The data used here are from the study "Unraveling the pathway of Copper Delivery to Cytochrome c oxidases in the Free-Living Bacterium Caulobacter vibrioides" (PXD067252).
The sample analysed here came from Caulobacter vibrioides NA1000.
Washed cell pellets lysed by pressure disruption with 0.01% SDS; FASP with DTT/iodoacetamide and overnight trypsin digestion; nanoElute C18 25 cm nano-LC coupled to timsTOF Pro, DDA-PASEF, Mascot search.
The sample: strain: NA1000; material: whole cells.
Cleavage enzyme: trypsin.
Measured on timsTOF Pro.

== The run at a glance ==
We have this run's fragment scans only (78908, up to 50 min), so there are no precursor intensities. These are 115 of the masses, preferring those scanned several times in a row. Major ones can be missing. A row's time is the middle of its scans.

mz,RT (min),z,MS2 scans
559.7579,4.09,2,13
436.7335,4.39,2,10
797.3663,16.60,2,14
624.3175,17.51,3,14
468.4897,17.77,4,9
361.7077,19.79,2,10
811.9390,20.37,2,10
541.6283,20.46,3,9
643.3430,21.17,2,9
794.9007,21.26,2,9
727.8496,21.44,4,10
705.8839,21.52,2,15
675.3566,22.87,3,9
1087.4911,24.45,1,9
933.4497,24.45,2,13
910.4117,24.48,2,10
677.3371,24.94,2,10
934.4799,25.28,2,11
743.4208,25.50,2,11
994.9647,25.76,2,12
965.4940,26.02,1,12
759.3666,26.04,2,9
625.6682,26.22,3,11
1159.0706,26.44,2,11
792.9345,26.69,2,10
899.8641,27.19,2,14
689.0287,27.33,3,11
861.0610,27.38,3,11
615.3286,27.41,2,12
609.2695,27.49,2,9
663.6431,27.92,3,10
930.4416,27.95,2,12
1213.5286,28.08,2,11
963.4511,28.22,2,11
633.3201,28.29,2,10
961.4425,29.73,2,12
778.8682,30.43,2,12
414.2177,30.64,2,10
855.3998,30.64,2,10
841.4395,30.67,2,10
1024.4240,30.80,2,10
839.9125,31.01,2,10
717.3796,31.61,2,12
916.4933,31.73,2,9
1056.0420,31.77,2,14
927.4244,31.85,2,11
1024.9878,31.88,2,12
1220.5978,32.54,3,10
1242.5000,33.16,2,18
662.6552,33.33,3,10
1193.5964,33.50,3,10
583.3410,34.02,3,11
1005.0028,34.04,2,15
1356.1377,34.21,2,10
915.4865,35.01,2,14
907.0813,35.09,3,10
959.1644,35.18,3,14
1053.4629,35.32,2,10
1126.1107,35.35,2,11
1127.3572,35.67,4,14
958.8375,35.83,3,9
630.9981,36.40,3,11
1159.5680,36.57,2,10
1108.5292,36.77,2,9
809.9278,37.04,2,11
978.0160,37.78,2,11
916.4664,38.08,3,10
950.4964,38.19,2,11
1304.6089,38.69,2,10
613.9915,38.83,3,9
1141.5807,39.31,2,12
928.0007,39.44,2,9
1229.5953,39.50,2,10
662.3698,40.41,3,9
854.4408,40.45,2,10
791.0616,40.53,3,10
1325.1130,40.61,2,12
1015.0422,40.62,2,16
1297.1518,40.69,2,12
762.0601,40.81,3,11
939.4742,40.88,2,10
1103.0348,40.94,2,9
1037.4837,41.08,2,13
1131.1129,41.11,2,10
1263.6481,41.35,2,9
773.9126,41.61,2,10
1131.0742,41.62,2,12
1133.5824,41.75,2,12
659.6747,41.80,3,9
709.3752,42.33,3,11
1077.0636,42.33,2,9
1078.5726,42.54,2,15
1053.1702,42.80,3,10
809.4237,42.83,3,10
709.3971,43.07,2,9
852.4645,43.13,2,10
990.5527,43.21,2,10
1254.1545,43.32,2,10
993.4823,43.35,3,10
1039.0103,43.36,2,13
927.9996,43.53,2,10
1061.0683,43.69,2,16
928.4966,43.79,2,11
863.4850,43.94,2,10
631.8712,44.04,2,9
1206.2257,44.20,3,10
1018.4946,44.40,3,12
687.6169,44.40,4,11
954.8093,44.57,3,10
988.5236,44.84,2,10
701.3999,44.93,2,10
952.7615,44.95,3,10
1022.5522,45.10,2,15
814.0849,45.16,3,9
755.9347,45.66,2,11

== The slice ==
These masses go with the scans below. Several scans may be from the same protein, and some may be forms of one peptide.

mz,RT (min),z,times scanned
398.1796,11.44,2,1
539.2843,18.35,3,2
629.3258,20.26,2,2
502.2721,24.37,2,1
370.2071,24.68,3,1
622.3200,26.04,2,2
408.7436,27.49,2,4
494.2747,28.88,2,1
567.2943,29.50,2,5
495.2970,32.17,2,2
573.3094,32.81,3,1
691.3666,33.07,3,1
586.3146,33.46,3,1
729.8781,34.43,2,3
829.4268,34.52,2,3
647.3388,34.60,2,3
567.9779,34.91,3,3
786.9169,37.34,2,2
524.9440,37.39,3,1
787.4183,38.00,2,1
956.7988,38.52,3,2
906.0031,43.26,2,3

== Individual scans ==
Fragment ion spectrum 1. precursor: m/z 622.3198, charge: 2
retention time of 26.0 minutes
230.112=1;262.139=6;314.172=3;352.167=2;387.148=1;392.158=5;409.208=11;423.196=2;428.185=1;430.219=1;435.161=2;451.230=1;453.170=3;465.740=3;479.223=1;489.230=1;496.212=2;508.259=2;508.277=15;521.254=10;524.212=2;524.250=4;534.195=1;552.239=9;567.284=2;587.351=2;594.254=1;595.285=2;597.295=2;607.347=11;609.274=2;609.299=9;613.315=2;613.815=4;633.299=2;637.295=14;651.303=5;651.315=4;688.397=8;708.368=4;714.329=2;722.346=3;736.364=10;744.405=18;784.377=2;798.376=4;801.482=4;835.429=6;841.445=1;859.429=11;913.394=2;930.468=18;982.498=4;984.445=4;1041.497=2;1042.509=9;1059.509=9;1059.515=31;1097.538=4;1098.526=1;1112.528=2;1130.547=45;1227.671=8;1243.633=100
Assignments: {"y2": 262.139, "b3": 314.172, "y3": 409.208, "int ADHV": 423.196, "y7++": 430.219, "int DHVV": 451.230, "int EADH": 453.170, "y8++": 465.740, "y4": 508.277, "y9-H2O++": 521.254, "y5": 607.347, "a6": 609.299, "precursor-H2O++": 613.315, "b6": 637.295, "a7": 708.368, "b7": 736.364, "y6": 744.405, "b8": 835.429, "y7": 859.429, "y8": 930.468, "b9": 982.498, "y9-H2O": 1041.497, "y9": 1059.509, "b10": 1097.538, "y10-H2O": 1112.528, "y10": 1130.547, "precursor": 1243.633}
Candidates, best first:
  LAEADHVVFDK, probability 0.99
From: E1-E2 cation pump ATPase fixI (fixI, A0A0H3C6P0)

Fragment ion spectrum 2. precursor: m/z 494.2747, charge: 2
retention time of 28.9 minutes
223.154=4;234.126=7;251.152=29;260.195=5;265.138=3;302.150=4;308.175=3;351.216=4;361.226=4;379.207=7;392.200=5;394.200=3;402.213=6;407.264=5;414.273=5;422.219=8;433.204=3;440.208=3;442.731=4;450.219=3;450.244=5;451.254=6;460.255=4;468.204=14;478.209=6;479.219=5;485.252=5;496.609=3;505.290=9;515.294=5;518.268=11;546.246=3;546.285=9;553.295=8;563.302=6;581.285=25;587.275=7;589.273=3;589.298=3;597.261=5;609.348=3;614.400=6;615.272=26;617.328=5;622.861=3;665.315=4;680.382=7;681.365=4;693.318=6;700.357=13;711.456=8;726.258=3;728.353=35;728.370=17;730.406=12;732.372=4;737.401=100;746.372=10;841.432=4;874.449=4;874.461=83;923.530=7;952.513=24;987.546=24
Assignments: {"a2": 223.154, "b2": 251.152, "y2": 260.195, "b3": 308.175, "a4": 351.216, "b4": 379.207, "int MFL": 392.200, "y3": 407.264, "b5": 450.244, "b6": 581.285, "y5": 609.348, "y6": 680.382, "a7": 700.357, "b7": 728.353, "y7": 737.401, "b8": 841.432, "y8": 874.461, "precursor": 987.546}
Candidates, best first:
  LHGAAMFLK, probability 0.99
From: HipB-family transcriptional regulator (CCNA_02755, A0A0H3CBD7)

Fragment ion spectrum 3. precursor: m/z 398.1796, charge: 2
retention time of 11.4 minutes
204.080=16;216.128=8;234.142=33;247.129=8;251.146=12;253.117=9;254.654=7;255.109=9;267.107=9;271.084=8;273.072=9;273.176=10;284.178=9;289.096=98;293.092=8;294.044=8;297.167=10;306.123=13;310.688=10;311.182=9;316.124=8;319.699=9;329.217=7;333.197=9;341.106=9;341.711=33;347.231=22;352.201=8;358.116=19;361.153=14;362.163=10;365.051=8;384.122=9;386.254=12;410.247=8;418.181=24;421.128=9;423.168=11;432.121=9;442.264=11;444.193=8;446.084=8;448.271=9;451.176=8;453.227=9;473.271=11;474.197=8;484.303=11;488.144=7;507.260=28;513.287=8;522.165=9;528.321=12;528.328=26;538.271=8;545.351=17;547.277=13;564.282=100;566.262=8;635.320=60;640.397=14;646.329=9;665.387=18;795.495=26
Assignments: {"a2": 204.080, "y2": 234.142, "b3-H2O": 271.084, "b3": 289.096, "y3-H2O": 329.217, "y3": 347.231, "int C[Carbamidomethyl]IS": 361.153, "y4": 507.260, "y5": 564.282, "y6": 635.320}
Candidates, best first:
  C[Carbamidomethyl]AGC[Carbamidomethyl]ISK, probability 0.99
From: E1-E2 cation pump ATPase fixI (fixI, A0A0H3C6P0)

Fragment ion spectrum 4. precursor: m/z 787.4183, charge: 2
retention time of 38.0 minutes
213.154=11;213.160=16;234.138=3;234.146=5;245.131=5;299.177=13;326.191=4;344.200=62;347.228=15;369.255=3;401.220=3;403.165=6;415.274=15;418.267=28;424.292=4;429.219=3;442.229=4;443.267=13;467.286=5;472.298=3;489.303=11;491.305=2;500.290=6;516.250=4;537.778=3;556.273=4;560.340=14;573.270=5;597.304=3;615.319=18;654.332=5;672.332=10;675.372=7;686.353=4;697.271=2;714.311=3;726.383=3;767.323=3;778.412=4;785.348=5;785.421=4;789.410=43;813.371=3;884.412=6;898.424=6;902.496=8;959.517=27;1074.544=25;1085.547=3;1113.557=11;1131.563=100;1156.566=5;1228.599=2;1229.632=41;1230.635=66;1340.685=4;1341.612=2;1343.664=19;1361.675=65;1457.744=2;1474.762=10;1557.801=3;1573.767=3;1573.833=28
Assignments: {"b2": 213.160, "y2": 234.146, "int LM": 245.131, "b3-H2O": 326.191, "b3": 344.200, "y3": 347.228, "int LMVG": 401.220, "int MVGD": 403.165, "a4": 415.274, "y4": 418.267, "b4": 443.267, "a5": 472.298, "y5": 489.303, "b5": 500.290, "y11++": 537.778, "y6": 560.340, "b6-H2O": 597.304, "b6": 615.319, "b7-H2O": 654.332, "b7": 672.332, "y7": 675.372, "precursor-H2O++": 778.412, "b8": 785.421, "y8": 789.410, "y9": 902.496, "y10": 959.517, "y11": 1074.544, "y12-H2O": 1113.557, "y12": 1131.563, "b12": 1156.566, "y13": 1230.635, "b14": 1340.685, "y14-H2O": 1343.664, "y14": 1361.675, "y15-NH3": 1457.744, "y15": 1474.762, "precursor": 1573.833}
Candidates, best first:
  VLMVGDGLNDAAALSK, probability 0.99
From: E1-E2 cation pump ATPase fixI (fixI, A0A0H3C6P0)

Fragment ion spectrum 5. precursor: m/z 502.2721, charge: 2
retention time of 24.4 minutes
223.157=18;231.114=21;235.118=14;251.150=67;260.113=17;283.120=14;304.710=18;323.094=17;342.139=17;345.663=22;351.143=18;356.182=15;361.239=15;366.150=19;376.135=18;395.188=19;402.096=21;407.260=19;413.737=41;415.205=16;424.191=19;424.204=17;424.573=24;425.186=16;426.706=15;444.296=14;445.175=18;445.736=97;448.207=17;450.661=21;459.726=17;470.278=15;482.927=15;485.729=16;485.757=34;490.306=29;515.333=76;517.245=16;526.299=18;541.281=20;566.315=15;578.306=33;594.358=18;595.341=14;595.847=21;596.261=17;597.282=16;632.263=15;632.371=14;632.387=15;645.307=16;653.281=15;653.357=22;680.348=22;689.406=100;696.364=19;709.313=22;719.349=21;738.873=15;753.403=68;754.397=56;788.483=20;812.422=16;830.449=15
Relative to scan 2, this peptide measures about 15.99 Da heavier. Shared peaks include that scan's b2 and y3. Shifted by that mass: that scan's b6 to 597.282, y6 to 696.364, y7 to 753.403.
Assignments: {"a2": 223.157, "b2": 251.150, "y3": 407.260, "y8++": 445.736, "precursor-CH4SO++": 470.278, "y4-CH4SO": 490.306, "b6": 597.282, "b7-CH4SO": 680.348, "y6": 696.364, "y7": 753.403}
Candidates, best first:
  LHGAAM[Oxidation]FLK, probability 0.95
From: HipB-family transcriptional regulator (CCNA_02755, A0A0H3CBD7)

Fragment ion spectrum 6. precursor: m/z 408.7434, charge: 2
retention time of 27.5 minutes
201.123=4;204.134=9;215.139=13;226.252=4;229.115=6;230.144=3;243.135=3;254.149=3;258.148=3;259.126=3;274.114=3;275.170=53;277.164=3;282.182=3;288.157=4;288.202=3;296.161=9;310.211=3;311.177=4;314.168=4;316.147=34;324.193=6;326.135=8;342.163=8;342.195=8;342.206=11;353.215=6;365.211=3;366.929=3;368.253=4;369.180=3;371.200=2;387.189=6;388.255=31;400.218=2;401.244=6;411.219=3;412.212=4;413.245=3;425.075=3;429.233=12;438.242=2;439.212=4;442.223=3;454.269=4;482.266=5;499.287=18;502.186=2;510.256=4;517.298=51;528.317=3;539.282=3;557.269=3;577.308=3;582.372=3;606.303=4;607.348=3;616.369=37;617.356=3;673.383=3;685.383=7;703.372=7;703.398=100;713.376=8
Assignments: {"b2": 201.123, "y2": 204.134, "int EL-CO": 215.139, "int EL": 243.135, "y3-NH3": 258.148, "y3": 275.170, "b3-H2O": 282.182, "int SVE": 316.147, "y4": 388.255, "b4-H2O": 411.219, "b4": 429.233, "y5-H2O": 499.287, "y5": 517.298, "y6": 616.369, "y7-H2O": 685.383, "y7": 703.398}
Candidates, best first:
  LSVELAGK, probability 0.99
From: E1-E2 cation pump ATPase fixI (fixI, A0A0H3C6P0)

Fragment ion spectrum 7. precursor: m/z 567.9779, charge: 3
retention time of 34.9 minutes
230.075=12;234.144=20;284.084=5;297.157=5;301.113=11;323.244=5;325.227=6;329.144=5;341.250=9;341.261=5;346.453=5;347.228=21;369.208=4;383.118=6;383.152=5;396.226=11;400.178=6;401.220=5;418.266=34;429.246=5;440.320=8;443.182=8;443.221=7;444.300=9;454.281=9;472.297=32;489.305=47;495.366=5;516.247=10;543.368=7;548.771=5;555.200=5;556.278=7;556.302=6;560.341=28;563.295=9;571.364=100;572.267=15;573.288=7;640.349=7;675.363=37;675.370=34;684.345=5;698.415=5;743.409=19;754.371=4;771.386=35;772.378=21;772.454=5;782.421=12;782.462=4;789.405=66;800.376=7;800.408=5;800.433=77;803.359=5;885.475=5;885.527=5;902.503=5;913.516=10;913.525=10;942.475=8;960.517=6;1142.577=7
Relative to scan 4, this peptide measures about 128.09 Da heavier. Recurring here: scan 4's y2, y3, y4, y5, y6, y7, y8 and y9. Moved by the same mass: that scan's b2 to 341.250 (b3 here), b3 to 472.297 (b4 here), b4 to 571.364 (b5 here), b6 to 743.409 (b7 here), b7 to 800.433 (b8 here).
Assignments: {"int ND": 230.075, "y2": 234.144, "int NDA": 301.113, "b3-H2O": 323.244, "int VGDG": 329.144, "b3": 341.250, "y3": 347.228, "int LMVG": 401.220, "y4": 418.266, "a4": 444.300, "b4-H2O": 454.281, "b4": 472.297, "y5": 489.305, "a5": 543.368, "y6": 560.341, "b11-NH3++": 563.295, "b5": 571.364, "y7": 675.370, "b7": 743.409, "y8-H2O": 771.386, "y8-NH3": 772.378, "b8-H2O": 782.421, "y8": 789.405, "b8": 800.433, "y9-NH3": 885.475, "a9": 885.527, "y9": 902.503, "b9": 913.516, "y10-NH3": 942.475, "b11": 1142.577}
Candidates, best first:
  KVLMVGDGLNDAAALSK, probability 0.99
From: E1-E2 cation pump ATPase fixI (fixI, A0A0H3C6P0)

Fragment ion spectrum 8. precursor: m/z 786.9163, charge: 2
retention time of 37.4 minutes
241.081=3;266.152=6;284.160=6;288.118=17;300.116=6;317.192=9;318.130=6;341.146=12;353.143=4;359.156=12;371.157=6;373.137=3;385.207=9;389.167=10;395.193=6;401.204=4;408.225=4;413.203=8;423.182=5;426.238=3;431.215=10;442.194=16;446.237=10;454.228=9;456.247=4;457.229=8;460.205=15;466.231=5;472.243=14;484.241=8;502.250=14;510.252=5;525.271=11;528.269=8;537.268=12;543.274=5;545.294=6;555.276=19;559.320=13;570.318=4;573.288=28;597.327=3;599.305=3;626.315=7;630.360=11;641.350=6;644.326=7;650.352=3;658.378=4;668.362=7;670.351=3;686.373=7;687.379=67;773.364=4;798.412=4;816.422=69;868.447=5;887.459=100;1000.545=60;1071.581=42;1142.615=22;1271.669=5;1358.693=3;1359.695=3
Assignments: {"b3-H2O": 284.160, "int SEA": 288.118, "y3": 317.192, "int TSE": 318.130, "int SEAA": 359.156, "int EAAL": 385.207, "int TSEA": 389.167, "b4-H2O": 413.203, "b4": 431.215, "y4": 446.237, "b5-H2O": 484.241, "b5": 502.250, "a6": 545.294, "b6-H2O": 555.276, "y5": 559.320, "b6": 573.288, "y6": 630.360, "a7": 658.378, "b7-H2O": 668.362, "y7-NH3": 670.351, "b7": 686.373, "y7": 687.379, "y8-H2O": 798.412, "y8": 816.422, "b9-H2O": 868.447, "y9": 887.459, "y10": 1000.545, "y11": 1071.581, "y12": 1142.615, "y13": 1271.669, "y14": 1358.693, "y14 M+1": 1359.695}
Candidates, best first:
  LTSEAALAEGALEAAR, probability 0.99
From: Intermediate filament-like cell shape determinant creS (creS, A0A0H3CD98)

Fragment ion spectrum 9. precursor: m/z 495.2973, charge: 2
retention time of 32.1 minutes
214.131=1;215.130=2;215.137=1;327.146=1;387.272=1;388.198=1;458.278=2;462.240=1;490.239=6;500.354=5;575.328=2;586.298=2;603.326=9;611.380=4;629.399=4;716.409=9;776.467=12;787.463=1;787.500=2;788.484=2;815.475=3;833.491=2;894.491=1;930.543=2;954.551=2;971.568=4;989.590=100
Assignments: {"b2": 214.131, "y3": 387.272, "y7-NH3++": 458.278, "b4": 490.239, "y4": 500.354, "a5": 575.328, "b5-NH3": 586.298, "b5": 603.326, "y5": 629.399, "b6": 716.409, "y6": 776.467, "b7": 815.475, "precursor": 989.590}
Candidates, best first:
  GRFELLVR, probability 0.99
From: E1-E2 cation pump ATPase fixI (fixI, A0A0H3C6P0)

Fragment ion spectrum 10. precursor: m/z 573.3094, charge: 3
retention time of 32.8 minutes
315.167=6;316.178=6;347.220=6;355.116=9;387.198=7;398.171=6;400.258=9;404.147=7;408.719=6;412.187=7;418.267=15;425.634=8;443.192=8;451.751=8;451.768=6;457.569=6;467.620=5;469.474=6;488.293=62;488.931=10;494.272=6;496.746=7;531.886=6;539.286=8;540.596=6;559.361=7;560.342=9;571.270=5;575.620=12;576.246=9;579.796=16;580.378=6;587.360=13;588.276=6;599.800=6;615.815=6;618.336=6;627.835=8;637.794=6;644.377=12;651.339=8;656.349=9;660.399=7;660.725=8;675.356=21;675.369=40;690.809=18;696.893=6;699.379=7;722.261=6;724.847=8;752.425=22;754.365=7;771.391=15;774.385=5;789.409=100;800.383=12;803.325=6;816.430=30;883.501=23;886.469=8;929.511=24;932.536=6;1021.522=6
Against scan 7, this peptide measures about 15.99 Da heavier. Recurring here: scan 7's y4, y6, y7 and y8. Shifted by that mass: that scan's b4 to 488.293, b5 to 587.360, b8 to 816.430, b9 to 929.511.
Assignments: {"y4-H2O": 400.258, "b8++": 408.719, "y4": 418.267, "y9++": 451.751, "b4": 488.293, "a5": 559.361, "y6": 560.342, "b11++": 579.796, "b6-CH4SO": 580.378, "b5": 587.360, "y13++": 615.815, "b6": 644.377, "y7": 675.369, "y8": 789.409, "b8": 816.430, "b9": 929.511}
Candidates, best first:
  KVLM[Oxidation]VGDGLNDAAALSK, probability 0.99
From: E1-E2 cation pump ATPase fixI (fixI, A0A0H3C6P0)

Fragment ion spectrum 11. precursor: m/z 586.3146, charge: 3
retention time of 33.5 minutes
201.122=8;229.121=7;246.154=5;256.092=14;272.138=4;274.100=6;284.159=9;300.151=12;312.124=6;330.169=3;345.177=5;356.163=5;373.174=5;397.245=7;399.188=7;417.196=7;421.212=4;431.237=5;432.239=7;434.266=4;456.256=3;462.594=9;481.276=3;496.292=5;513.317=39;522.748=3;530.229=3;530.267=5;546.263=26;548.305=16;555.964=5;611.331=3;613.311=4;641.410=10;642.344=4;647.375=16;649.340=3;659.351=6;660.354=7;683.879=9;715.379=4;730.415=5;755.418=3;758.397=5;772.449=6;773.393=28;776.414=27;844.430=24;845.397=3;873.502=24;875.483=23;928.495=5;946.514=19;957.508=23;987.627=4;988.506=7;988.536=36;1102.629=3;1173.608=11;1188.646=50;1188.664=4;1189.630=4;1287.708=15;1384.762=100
Assignments: {"int SI": 201.122, "y2": 246.154, "b3-H2O": 256.092, "b3": 274.100, "int PVS": 284.159, "int IDT": 330.169, "a4": 345.177, "b4": 373.174, "int PVSI": 397.245, "int SDVP": 399.188, "int SIDT": 417.196, "y5-NH3": 496.292, "y5": 513.317, "y6": 641.410, "y13-H2O++": 683.879, "y7-NH3": 755.418, "y7": 772.449, "y8": 873.502, "y9": 988.536, "y11": 1188.646, "y12": 1287.708, "y13": 1384.762}
Candidates, best first:
  ASDVPVSIDTMKPAVAR, probability 0.99
From: Dihydropteroate synthase (CCNA_03332, A0A0H3CCU6)
Probably mixed in: VLLANLDGAQR, 2+, precursor 585.34. Ions: y4 431.237, y5 546.263, y6 659.351, y7 773.393, y8 844.430, y9 957.508

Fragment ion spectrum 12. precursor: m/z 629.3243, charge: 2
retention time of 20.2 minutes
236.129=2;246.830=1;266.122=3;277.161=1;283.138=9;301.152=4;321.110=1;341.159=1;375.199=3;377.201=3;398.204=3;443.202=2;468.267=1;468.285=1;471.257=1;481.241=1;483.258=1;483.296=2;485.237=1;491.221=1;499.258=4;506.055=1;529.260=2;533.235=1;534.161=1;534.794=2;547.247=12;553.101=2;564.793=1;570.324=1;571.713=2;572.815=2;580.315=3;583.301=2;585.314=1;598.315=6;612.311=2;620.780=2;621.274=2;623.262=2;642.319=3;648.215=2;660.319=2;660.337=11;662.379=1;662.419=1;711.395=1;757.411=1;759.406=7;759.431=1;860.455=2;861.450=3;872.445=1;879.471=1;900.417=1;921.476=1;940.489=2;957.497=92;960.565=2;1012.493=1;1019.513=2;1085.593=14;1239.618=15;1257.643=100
Assignments: {"b3-H2O": 283.138, "b3": 301.152, "y3": 375.199, "b4": 398.204, "int PTVLG": 468.285, "a5": 471.257, "b5-H2O": 481.241, "b5": 499.258, "y10-NH3++": 534.794, "y5": 547.247, "a6": 570.324, "b6-H2O": 580.315, "b6": 598.315, "y6-H2O": 642.319, "y6": 660.337, "b7": 711.395, "y7": 759.406, "y8": 860.455, "y9-NH3": 940.489, "y9": 957.497, "b10": 1012.493, "y10": 1085.593, "precursor": 1257.643}
Candidates, best first:
  N[Deamidated]GKPTVLGDEAR, probability 0.95
From: Intermediate filament-like cell shape determinant creS (creS, A0A0H3CD98)

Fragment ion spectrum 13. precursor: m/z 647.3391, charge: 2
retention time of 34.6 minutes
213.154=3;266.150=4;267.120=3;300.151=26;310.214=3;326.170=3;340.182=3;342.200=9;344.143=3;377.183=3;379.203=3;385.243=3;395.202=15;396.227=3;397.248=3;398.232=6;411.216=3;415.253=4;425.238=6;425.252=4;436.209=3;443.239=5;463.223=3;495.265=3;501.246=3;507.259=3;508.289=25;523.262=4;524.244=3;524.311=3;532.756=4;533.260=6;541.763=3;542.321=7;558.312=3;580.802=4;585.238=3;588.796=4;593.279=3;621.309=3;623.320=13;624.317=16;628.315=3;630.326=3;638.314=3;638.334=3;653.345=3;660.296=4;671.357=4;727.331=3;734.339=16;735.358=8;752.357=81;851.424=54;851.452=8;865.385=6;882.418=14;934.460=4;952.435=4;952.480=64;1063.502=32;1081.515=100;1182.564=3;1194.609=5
Assignments: {"b3": 342.200, "int VED": 344.143, "y3": 395.202, "b4-H2O": 425.238, "y4": 508.289, "b5-H2O": 524.311, "y9-NH3++": 532.756, "b5": 542.321, "y10-H2O++": 588.796, "y5": 623.320, "precursor-H2O++": 638.334, "b6-H2O": 653.345, "b6": 671.357, "y6-H2O": 734.339, "y6": 752.357, "y7": 851.424, "y8-H2O": 934.460, "y8": 952.480, "y9-H2O": 1063.502, "y9": 1081.515, "y10": 1194.609}
Candidates, best first:
  VLETVEDLGYR, probability 0.99
From: E1-E2 cation pump ATPase fixI (fixI, A0A0H3C6P0)

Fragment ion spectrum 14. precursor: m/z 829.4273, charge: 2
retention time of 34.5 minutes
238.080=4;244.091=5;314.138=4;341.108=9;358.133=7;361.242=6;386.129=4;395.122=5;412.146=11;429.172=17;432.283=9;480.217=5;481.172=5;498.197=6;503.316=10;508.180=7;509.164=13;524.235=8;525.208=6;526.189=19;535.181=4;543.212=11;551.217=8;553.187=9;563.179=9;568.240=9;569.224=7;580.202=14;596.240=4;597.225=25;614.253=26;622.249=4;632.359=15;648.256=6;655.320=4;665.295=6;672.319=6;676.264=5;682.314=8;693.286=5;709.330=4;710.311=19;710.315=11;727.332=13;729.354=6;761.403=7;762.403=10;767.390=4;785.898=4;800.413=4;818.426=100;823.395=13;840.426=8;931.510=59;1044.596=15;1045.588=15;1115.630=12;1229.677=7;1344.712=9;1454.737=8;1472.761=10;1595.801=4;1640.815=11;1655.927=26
Assignments: {"int QD": 244.091, "int NQD": 358.133, "y3": 361.242, "b4-NH3": 412.146, "b4": 429.172, "y4": 432.283, "y5": 503.316, "b5-H2O": 525.208, "b5-NH3": 526.189, "b5": 543.212, "b6-H2O": 596.240, "b6-NH3": 597.225, "b6": 614.253, "y6": 632.359, "b7-H2O": 709.330, "b7-NH3": 710.311, "b7": 727.332, "y7": 761.403, "y8-H2O": 800.413, "y8": 818.426, "b8-NH3": 823.395, "b8": 840.426, "y9": 931.510, "y10": 1044.596, "y11": 1115.630, "y12": 1229.677, "y13": 1344.712, "y14-H2O": 1454.737, "y14": 1472.761}
Candidates, best first:
  ANQDNALLGEEAATLK, probability 0.99
From: Intermediate filament-like cell shape determinant creS (creS, A0A0H3CD98)

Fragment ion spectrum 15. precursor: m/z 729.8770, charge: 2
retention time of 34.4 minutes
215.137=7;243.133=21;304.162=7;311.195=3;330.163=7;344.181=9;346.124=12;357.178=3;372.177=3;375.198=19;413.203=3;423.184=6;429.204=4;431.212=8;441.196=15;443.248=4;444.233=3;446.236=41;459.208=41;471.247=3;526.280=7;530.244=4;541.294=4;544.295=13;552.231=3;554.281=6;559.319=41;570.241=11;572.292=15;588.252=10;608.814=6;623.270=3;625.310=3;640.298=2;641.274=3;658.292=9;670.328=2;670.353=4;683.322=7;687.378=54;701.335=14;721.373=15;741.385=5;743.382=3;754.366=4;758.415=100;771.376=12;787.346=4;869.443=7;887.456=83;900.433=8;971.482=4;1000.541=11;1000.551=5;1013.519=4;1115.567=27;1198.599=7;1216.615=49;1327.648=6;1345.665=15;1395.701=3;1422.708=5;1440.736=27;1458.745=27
Assignments: {"a2": 215.137, "b2": 243.133, "y2": 304.162, "int TDL": 330.163, "b3": 344.181, "int ETD": 346.124, "y3": 375.198, "y4-NH3": 429.204, "a4": 431.212, "b4-H2O": 441.196, "y8++": 444.233, "y4": 446.236, "b4": 459.208, "a5": 544.295, "b5-H2O": 554.281, "y5": 559.319, "b5": 572.292, "y11++": 608.814, "y6-NH3": 670.353, "b6-H2O": 683.322, "y6": 687.378, "b6": 701.335, "y7-NH3": 741.385, "b7-H2O": 754.366, "y7": 758.415, "y8-H2O": 869.443, "y8": 887.456, "b8": 900.433, "y9": 1000.541, "b9": 1013.519, "y10": 1115.567, "y11-H2O": 1198.599, "y11": 1216.615, "y12-H2O": 1327.648, "y12": 1345.665, "precursor": 1458.745}
Candidates, best first:
  IETDLEAQLAAER, probability 0.99
From: Intermediate filament-like cell shape determinant creS (creS, A0A0H3CD98)

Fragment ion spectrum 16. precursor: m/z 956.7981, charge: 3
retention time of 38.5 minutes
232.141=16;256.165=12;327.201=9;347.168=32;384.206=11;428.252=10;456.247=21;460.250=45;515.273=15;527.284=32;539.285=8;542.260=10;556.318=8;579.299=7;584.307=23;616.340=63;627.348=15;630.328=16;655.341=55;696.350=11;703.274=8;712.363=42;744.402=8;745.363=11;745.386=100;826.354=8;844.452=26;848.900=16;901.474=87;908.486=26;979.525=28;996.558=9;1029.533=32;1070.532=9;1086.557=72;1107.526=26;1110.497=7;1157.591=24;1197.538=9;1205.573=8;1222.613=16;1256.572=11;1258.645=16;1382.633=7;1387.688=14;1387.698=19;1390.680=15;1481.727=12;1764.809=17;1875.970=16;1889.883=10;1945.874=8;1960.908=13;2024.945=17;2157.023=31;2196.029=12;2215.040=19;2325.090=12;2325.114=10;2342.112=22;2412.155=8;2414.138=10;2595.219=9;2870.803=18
Assignments: {"y2": 232.141, "b3": 256.165, "b4": 327.201, "y3": 347.168, "a5": 428.252, "b5": 456.247, "y4": 460.250, "y10++": 515.273, "b6": 527.284, "y12++": 579.299, "b7": 584.307, "y6": 616.340, "a8": 627.348, "b8": 655.341, "b9": 712.363, "y7": 745.386, "y8": 844.452, "y9": 901.474, "b11": 908.486, "b12": 979.525, "y10": 1029.533, "y11": 1086.557, "y22++": 1107.526, "y12": 1157.591, "b14-NH3": 1205.573, "b14": 1222.613, "y13": 1258.645, "b15": 1382.633, "y14": 1387.688, "y29-NH3++": 1390.680, "b16": 1481.727, "b19-H2O": 1764.809, "y18": 1889.883, "y19": 1960.908, "b22": 2024.945, "y21": 2157.023, "y22-H2O": 2196.029, "y24-NH3": 2325.090, "y24": 2342.112, "y27-H2O": 2595.219}
Candidates, best first:
  ALAAEAGAGPVAQDC[Carbamidomethyl]VETAGQGVEGVIDGR, probability 0.99
From: E1-E2 cation pump ATPase fixI (fixI, A0A0H3C6P0)

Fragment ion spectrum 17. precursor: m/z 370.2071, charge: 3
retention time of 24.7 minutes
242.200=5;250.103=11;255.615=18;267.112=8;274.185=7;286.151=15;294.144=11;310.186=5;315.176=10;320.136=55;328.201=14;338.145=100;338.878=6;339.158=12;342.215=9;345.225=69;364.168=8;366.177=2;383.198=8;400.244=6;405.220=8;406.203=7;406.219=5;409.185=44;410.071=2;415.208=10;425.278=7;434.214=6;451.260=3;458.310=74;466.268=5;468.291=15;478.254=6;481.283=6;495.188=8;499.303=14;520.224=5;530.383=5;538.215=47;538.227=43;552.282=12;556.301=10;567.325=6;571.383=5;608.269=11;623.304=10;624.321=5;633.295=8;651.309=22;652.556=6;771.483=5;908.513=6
Assignments: {"y2": 274.185, "b3-H2O": 320.136, "y3-NH3": 328.201, "b3": 338.145, "y3": 345.225, "b4": 409.185, "y4": 458.310, "b5-H2O": 520.224, "b5": 538.227, "y5": 571.383, "b6-H2O": 633.295, "b6": 651.309, "y7": 771.483, "y8": 908.513}
Candidates, best first:
  AEHAELIAVR, probability 0.99
From: Intermediate filament-like cell shape determinant creS (creS, A0A0H3CD98)

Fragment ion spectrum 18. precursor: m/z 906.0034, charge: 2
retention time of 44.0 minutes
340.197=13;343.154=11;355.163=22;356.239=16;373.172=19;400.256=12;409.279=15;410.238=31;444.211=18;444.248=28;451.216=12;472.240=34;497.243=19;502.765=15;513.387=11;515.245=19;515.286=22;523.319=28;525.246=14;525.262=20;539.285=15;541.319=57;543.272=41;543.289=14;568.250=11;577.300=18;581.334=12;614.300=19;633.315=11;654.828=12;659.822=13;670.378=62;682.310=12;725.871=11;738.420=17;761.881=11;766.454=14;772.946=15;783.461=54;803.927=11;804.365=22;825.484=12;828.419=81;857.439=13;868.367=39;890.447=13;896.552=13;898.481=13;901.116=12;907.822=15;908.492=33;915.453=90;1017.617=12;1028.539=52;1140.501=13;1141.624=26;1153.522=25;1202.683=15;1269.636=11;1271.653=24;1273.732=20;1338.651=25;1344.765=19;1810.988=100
Assignments: {"int LSGD": 373.172, "b6-H2O": 523.319, "b7": 670.378, "b8": 783.461, "y8": 828.419, "b9": 896.552, "y9": 915.453, "y10": 1028.539, "y11": 1141.624, "precursor": 1810.988}
Candidates, best first:
  ALGLSVEILSGDVEGPVR, probability 0.60
From: E1-E2 cation pump ATPase fixI (fixI, A0A0H3C6P0), if the peptide is right

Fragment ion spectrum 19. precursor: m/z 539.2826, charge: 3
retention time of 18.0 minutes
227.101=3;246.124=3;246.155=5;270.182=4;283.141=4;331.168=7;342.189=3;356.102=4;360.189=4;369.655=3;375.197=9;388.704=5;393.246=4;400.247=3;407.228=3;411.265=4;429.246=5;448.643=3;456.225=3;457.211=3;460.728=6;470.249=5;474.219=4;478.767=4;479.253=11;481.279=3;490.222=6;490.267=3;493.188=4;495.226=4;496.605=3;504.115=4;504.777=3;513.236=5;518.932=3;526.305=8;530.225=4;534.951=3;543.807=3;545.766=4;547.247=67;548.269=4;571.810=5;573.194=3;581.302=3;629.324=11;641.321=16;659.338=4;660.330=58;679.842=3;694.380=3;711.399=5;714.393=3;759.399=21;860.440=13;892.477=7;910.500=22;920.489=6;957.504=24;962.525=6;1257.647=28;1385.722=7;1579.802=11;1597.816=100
Against scan 12, this peptide measures about 358.19 Da heavier. Shared peaks include scan 12's y3, y5, y6, y7, y8 and y9. Shifted by that mass: scan 12's b3 to 659.338 (b6 here).
Assignments: {"y2": 246.155, "int VLG": 270.182, "y3": 375.197, "int KN[Deamidated]GK": 429.246, "b9-NH3++": 470.249, "b4": 474.219, "y9++": 479.253, "y4": 490.222, "b5-H2O": 513.236, "y5-NH3": 530.225, "y5": 547.247, "y11++": 571.810, "y12++": 629.324, "b6-H2O": 641.321, "b6": 659.338, "y6": 660.330, "y7": 759.399, "y8": 860.440, "y9": 957.504, "y12": 1257.647, "y13": 1385.722}
Candidates, best first:
  ETKN[Deamidated]GKPTVLGDEAR, probability 0.99
From: Intermediate filament-like cell shape determinant creS (creS, A0A0H3CD98)

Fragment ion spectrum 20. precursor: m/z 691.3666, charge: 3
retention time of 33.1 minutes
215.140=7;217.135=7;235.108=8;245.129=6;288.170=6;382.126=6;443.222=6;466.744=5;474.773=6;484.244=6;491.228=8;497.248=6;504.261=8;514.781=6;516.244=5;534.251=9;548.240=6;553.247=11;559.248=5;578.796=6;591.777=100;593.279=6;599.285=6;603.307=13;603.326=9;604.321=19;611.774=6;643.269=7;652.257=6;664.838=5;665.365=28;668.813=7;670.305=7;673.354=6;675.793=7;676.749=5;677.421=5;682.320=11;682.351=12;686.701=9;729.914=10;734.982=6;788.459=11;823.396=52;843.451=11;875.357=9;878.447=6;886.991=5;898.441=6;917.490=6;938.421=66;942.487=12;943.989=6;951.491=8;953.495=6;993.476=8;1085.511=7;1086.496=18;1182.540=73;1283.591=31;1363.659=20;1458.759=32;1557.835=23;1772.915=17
Assignments: {"b10-NH3++": 534.251, "y12++": 665.365, "y7": 788.459, "y15++": 843.451, "y16-NH3++": 878.447, "y8": 917.490, "y17-H2O++": 942.487, "y17++": 951.491, "y13": 1458.759, "y14": 1557.835, "y16": 1772.915}
Candidates, best first:
  GLESQVEANRAEISALQTR, probability 0.90
From: Intermediate filament-like cell shape determinant creS (creS, A0A0H3CD98)
Probably mixed in: PTPFDGYEVEAR, 2+, precursor 690.83. Ions: y5 603.307, y7 823.396, y8 938.421, y10 1182.540, y11 1283.591

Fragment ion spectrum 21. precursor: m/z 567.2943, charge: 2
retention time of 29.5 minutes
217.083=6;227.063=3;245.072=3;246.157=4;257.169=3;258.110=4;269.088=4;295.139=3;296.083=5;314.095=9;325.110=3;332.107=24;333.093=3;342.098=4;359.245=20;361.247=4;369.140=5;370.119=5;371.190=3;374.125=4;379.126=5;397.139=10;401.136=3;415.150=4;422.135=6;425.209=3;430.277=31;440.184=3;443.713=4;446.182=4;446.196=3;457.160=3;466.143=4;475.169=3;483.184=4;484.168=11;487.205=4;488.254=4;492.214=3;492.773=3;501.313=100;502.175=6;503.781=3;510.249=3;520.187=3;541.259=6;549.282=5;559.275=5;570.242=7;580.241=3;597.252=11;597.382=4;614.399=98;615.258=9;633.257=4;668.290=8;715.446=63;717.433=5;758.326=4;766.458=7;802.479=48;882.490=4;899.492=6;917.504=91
Assignments: {"b2": 217.083, "y2": 246.157, "b3-H2O": 314.095, "b3": 332.107, "y3": 359.245, "b4-H2O": 401.136, "y4": 430.277, "y5": 501.313, "b5-H2O": 502.175, "b5": 520.187, "y6": 614.399, "b6-H2O": 615.258, "y7": 715.446, "y8": 802.479, "y9-H2O": 899.492, "y9": 917.504}
Candidates, best first:
  SEDSTLAAIAR, probability 0.99
From: E1-E2 cation pump ATPase fixI (fixI, A0A0H3C6P0)

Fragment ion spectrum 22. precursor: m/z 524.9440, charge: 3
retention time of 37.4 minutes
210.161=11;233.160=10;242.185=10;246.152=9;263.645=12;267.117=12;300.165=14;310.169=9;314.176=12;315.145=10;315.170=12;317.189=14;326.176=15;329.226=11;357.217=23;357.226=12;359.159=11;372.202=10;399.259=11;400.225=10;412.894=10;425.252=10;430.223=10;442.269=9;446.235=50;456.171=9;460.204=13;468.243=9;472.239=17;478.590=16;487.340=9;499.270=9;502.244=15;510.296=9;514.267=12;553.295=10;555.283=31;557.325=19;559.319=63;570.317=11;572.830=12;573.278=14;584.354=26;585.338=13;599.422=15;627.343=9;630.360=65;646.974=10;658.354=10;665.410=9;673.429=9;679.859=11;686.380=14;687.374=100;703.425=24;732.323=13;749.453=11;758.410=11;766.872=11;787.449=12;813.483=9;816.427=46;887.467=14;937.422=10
The same neutral mass as scan 8, at another charge and at about the same time. The peaks in common include scan 8's b7, y3, y4, y5, y6, y7, y8 and y9.
Assignments: {"y2": 246.152, "y3-NH3": 300.165, "y3": 317.189, "y4": 446.235, "b5": 502.244, "b6-H2O": 555.283, "y5": 559.319, "b6": 573.278, "y6": 630.360, "y14++": 679.859, "b7": 686.380, "y7": 687.374, "y8": 816.427, "y9": 887.467}
Candidates, best first:
  LTSEAALAEGALEAAR, probability 0.99
From: Intermediate filament-like cell shape determinant creS (creS, A0A0H3CD98)

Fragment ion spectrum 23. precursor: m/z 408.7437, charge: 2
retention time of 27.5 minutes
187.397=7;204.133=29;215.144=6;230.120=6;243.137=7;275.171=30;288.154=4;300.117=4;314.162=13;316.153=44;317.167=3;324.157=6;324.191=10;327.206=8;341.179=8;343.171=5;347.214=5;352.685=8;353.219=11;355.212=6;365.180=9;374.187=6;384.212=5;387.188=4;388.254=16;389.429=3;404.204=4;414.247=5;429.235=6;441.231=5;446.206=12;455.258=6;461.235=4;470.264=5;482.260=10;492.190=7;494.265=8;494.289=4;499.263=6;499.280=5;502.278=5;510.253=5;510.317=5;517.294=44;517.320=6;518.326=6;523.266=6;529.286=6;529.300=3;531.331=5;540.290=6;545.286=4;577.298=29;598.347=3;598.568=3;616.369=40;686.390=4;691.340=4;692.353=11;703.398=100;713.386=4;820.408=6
Same precursor as scan 6 and at about the same time. The peaks in common include that scan's b4, y2, y3, y4, y5, y6 and y7.
Assignments: {"y2": 204.133, "y3": 275.171, "int SVE": 316.153, "y4": 388.254, "b4": 429.235, "y5-H2O": 499.280, "y5": 517.294, "y6-H2O": 598.347, "y6": 616.369, "y7": 703.398}
Candidates, best first:
  LSVELAGK, probability 0.99
From: E1-E2 cation pump ATPase fixI (fixI, A0A0H3C6P0)

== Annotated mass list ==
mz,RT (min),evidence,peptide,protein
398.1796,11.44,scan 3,C[Carbamidomethyl]AGC[Carbamidomethyl]ISK,fixI
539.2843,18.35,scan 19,ETKN[Deamidated]GKPTVLGDEAR,creS
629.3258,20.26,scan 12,N[Deamidated]GKPTVLGDEAR,creS
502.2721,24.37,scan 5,LHGAAM[Oxidation]FLK,HipB-family transcriptional regulator (A0A0H3CBD7)
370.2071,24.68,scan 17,AEHAELIAVR,creS
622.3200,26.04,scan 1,LAEADHVVFDK,fixI
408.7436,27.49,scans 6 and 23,LSVELAGK,fixI
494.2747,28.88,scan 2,LHGAAMFLK,HipB-family transcriptional regulator (A0A0H3CBD7)
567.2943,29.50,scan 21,SEDSTLAAIAR,fixI
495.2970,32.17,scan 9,GRFELLVR,fixI
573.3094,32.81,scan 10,KVLM[Oxidation]VGDGLNDAAALSK,fixI
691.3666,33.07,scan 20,GLESQVEANRAEISALQTR,creS
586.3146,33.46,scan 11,ASDVPVSIDTMKPAVAR,Dihydropteroate synthase (A0A0H3CCU6)
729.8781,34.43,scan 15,IETDLEAQLAAER,creS
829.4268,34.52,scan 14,ANQDNALLGEEAATLK,creS
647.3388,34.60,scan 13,VLETVEDLGYR,fixI
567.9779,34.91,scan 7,KVLMVGDGLNDAAALSK,fixI
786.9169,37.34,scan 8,LTSEAALAEGALEAAR,creS
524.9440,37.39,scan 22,LTSEAALAEGALEAAR,creS
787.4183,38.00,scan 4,VLMVGDGLNDAAALSK,fixI
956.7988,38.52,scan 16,ALAAEAGAGPVAQDC[Carbamidomethyl]VETAGQGVEGVIDGR,fixI
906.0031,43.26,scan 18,ALGLSVEILSGDVEGPVR (uncertain),"fixI, if the peptide is right"

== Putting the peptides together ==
- Scans 1, 3, 4, 6, 7, 9, 10, 13, 16, 21 and 23: 9 peptides of E1-E2 cation pump ATPase fixI (fixI, A0A0H3C6P0). These scans cover residues 23-30, 34-40, 63-70, 77-87, 328-338, 433-443, 479-508 and 611-627 of its 724 residues. Scan 18 may belong here too.
- Scans 8, 12, 14, 15, 17, 19, 20 and 22: 7 peptides of Intermediate filament-like cell shape determinant creS (creS, A0A0H3CD98). These scans cover residues 10-24, 82-91, 202-217, 233-245, 268-286 and 420-435 of its 457 residues.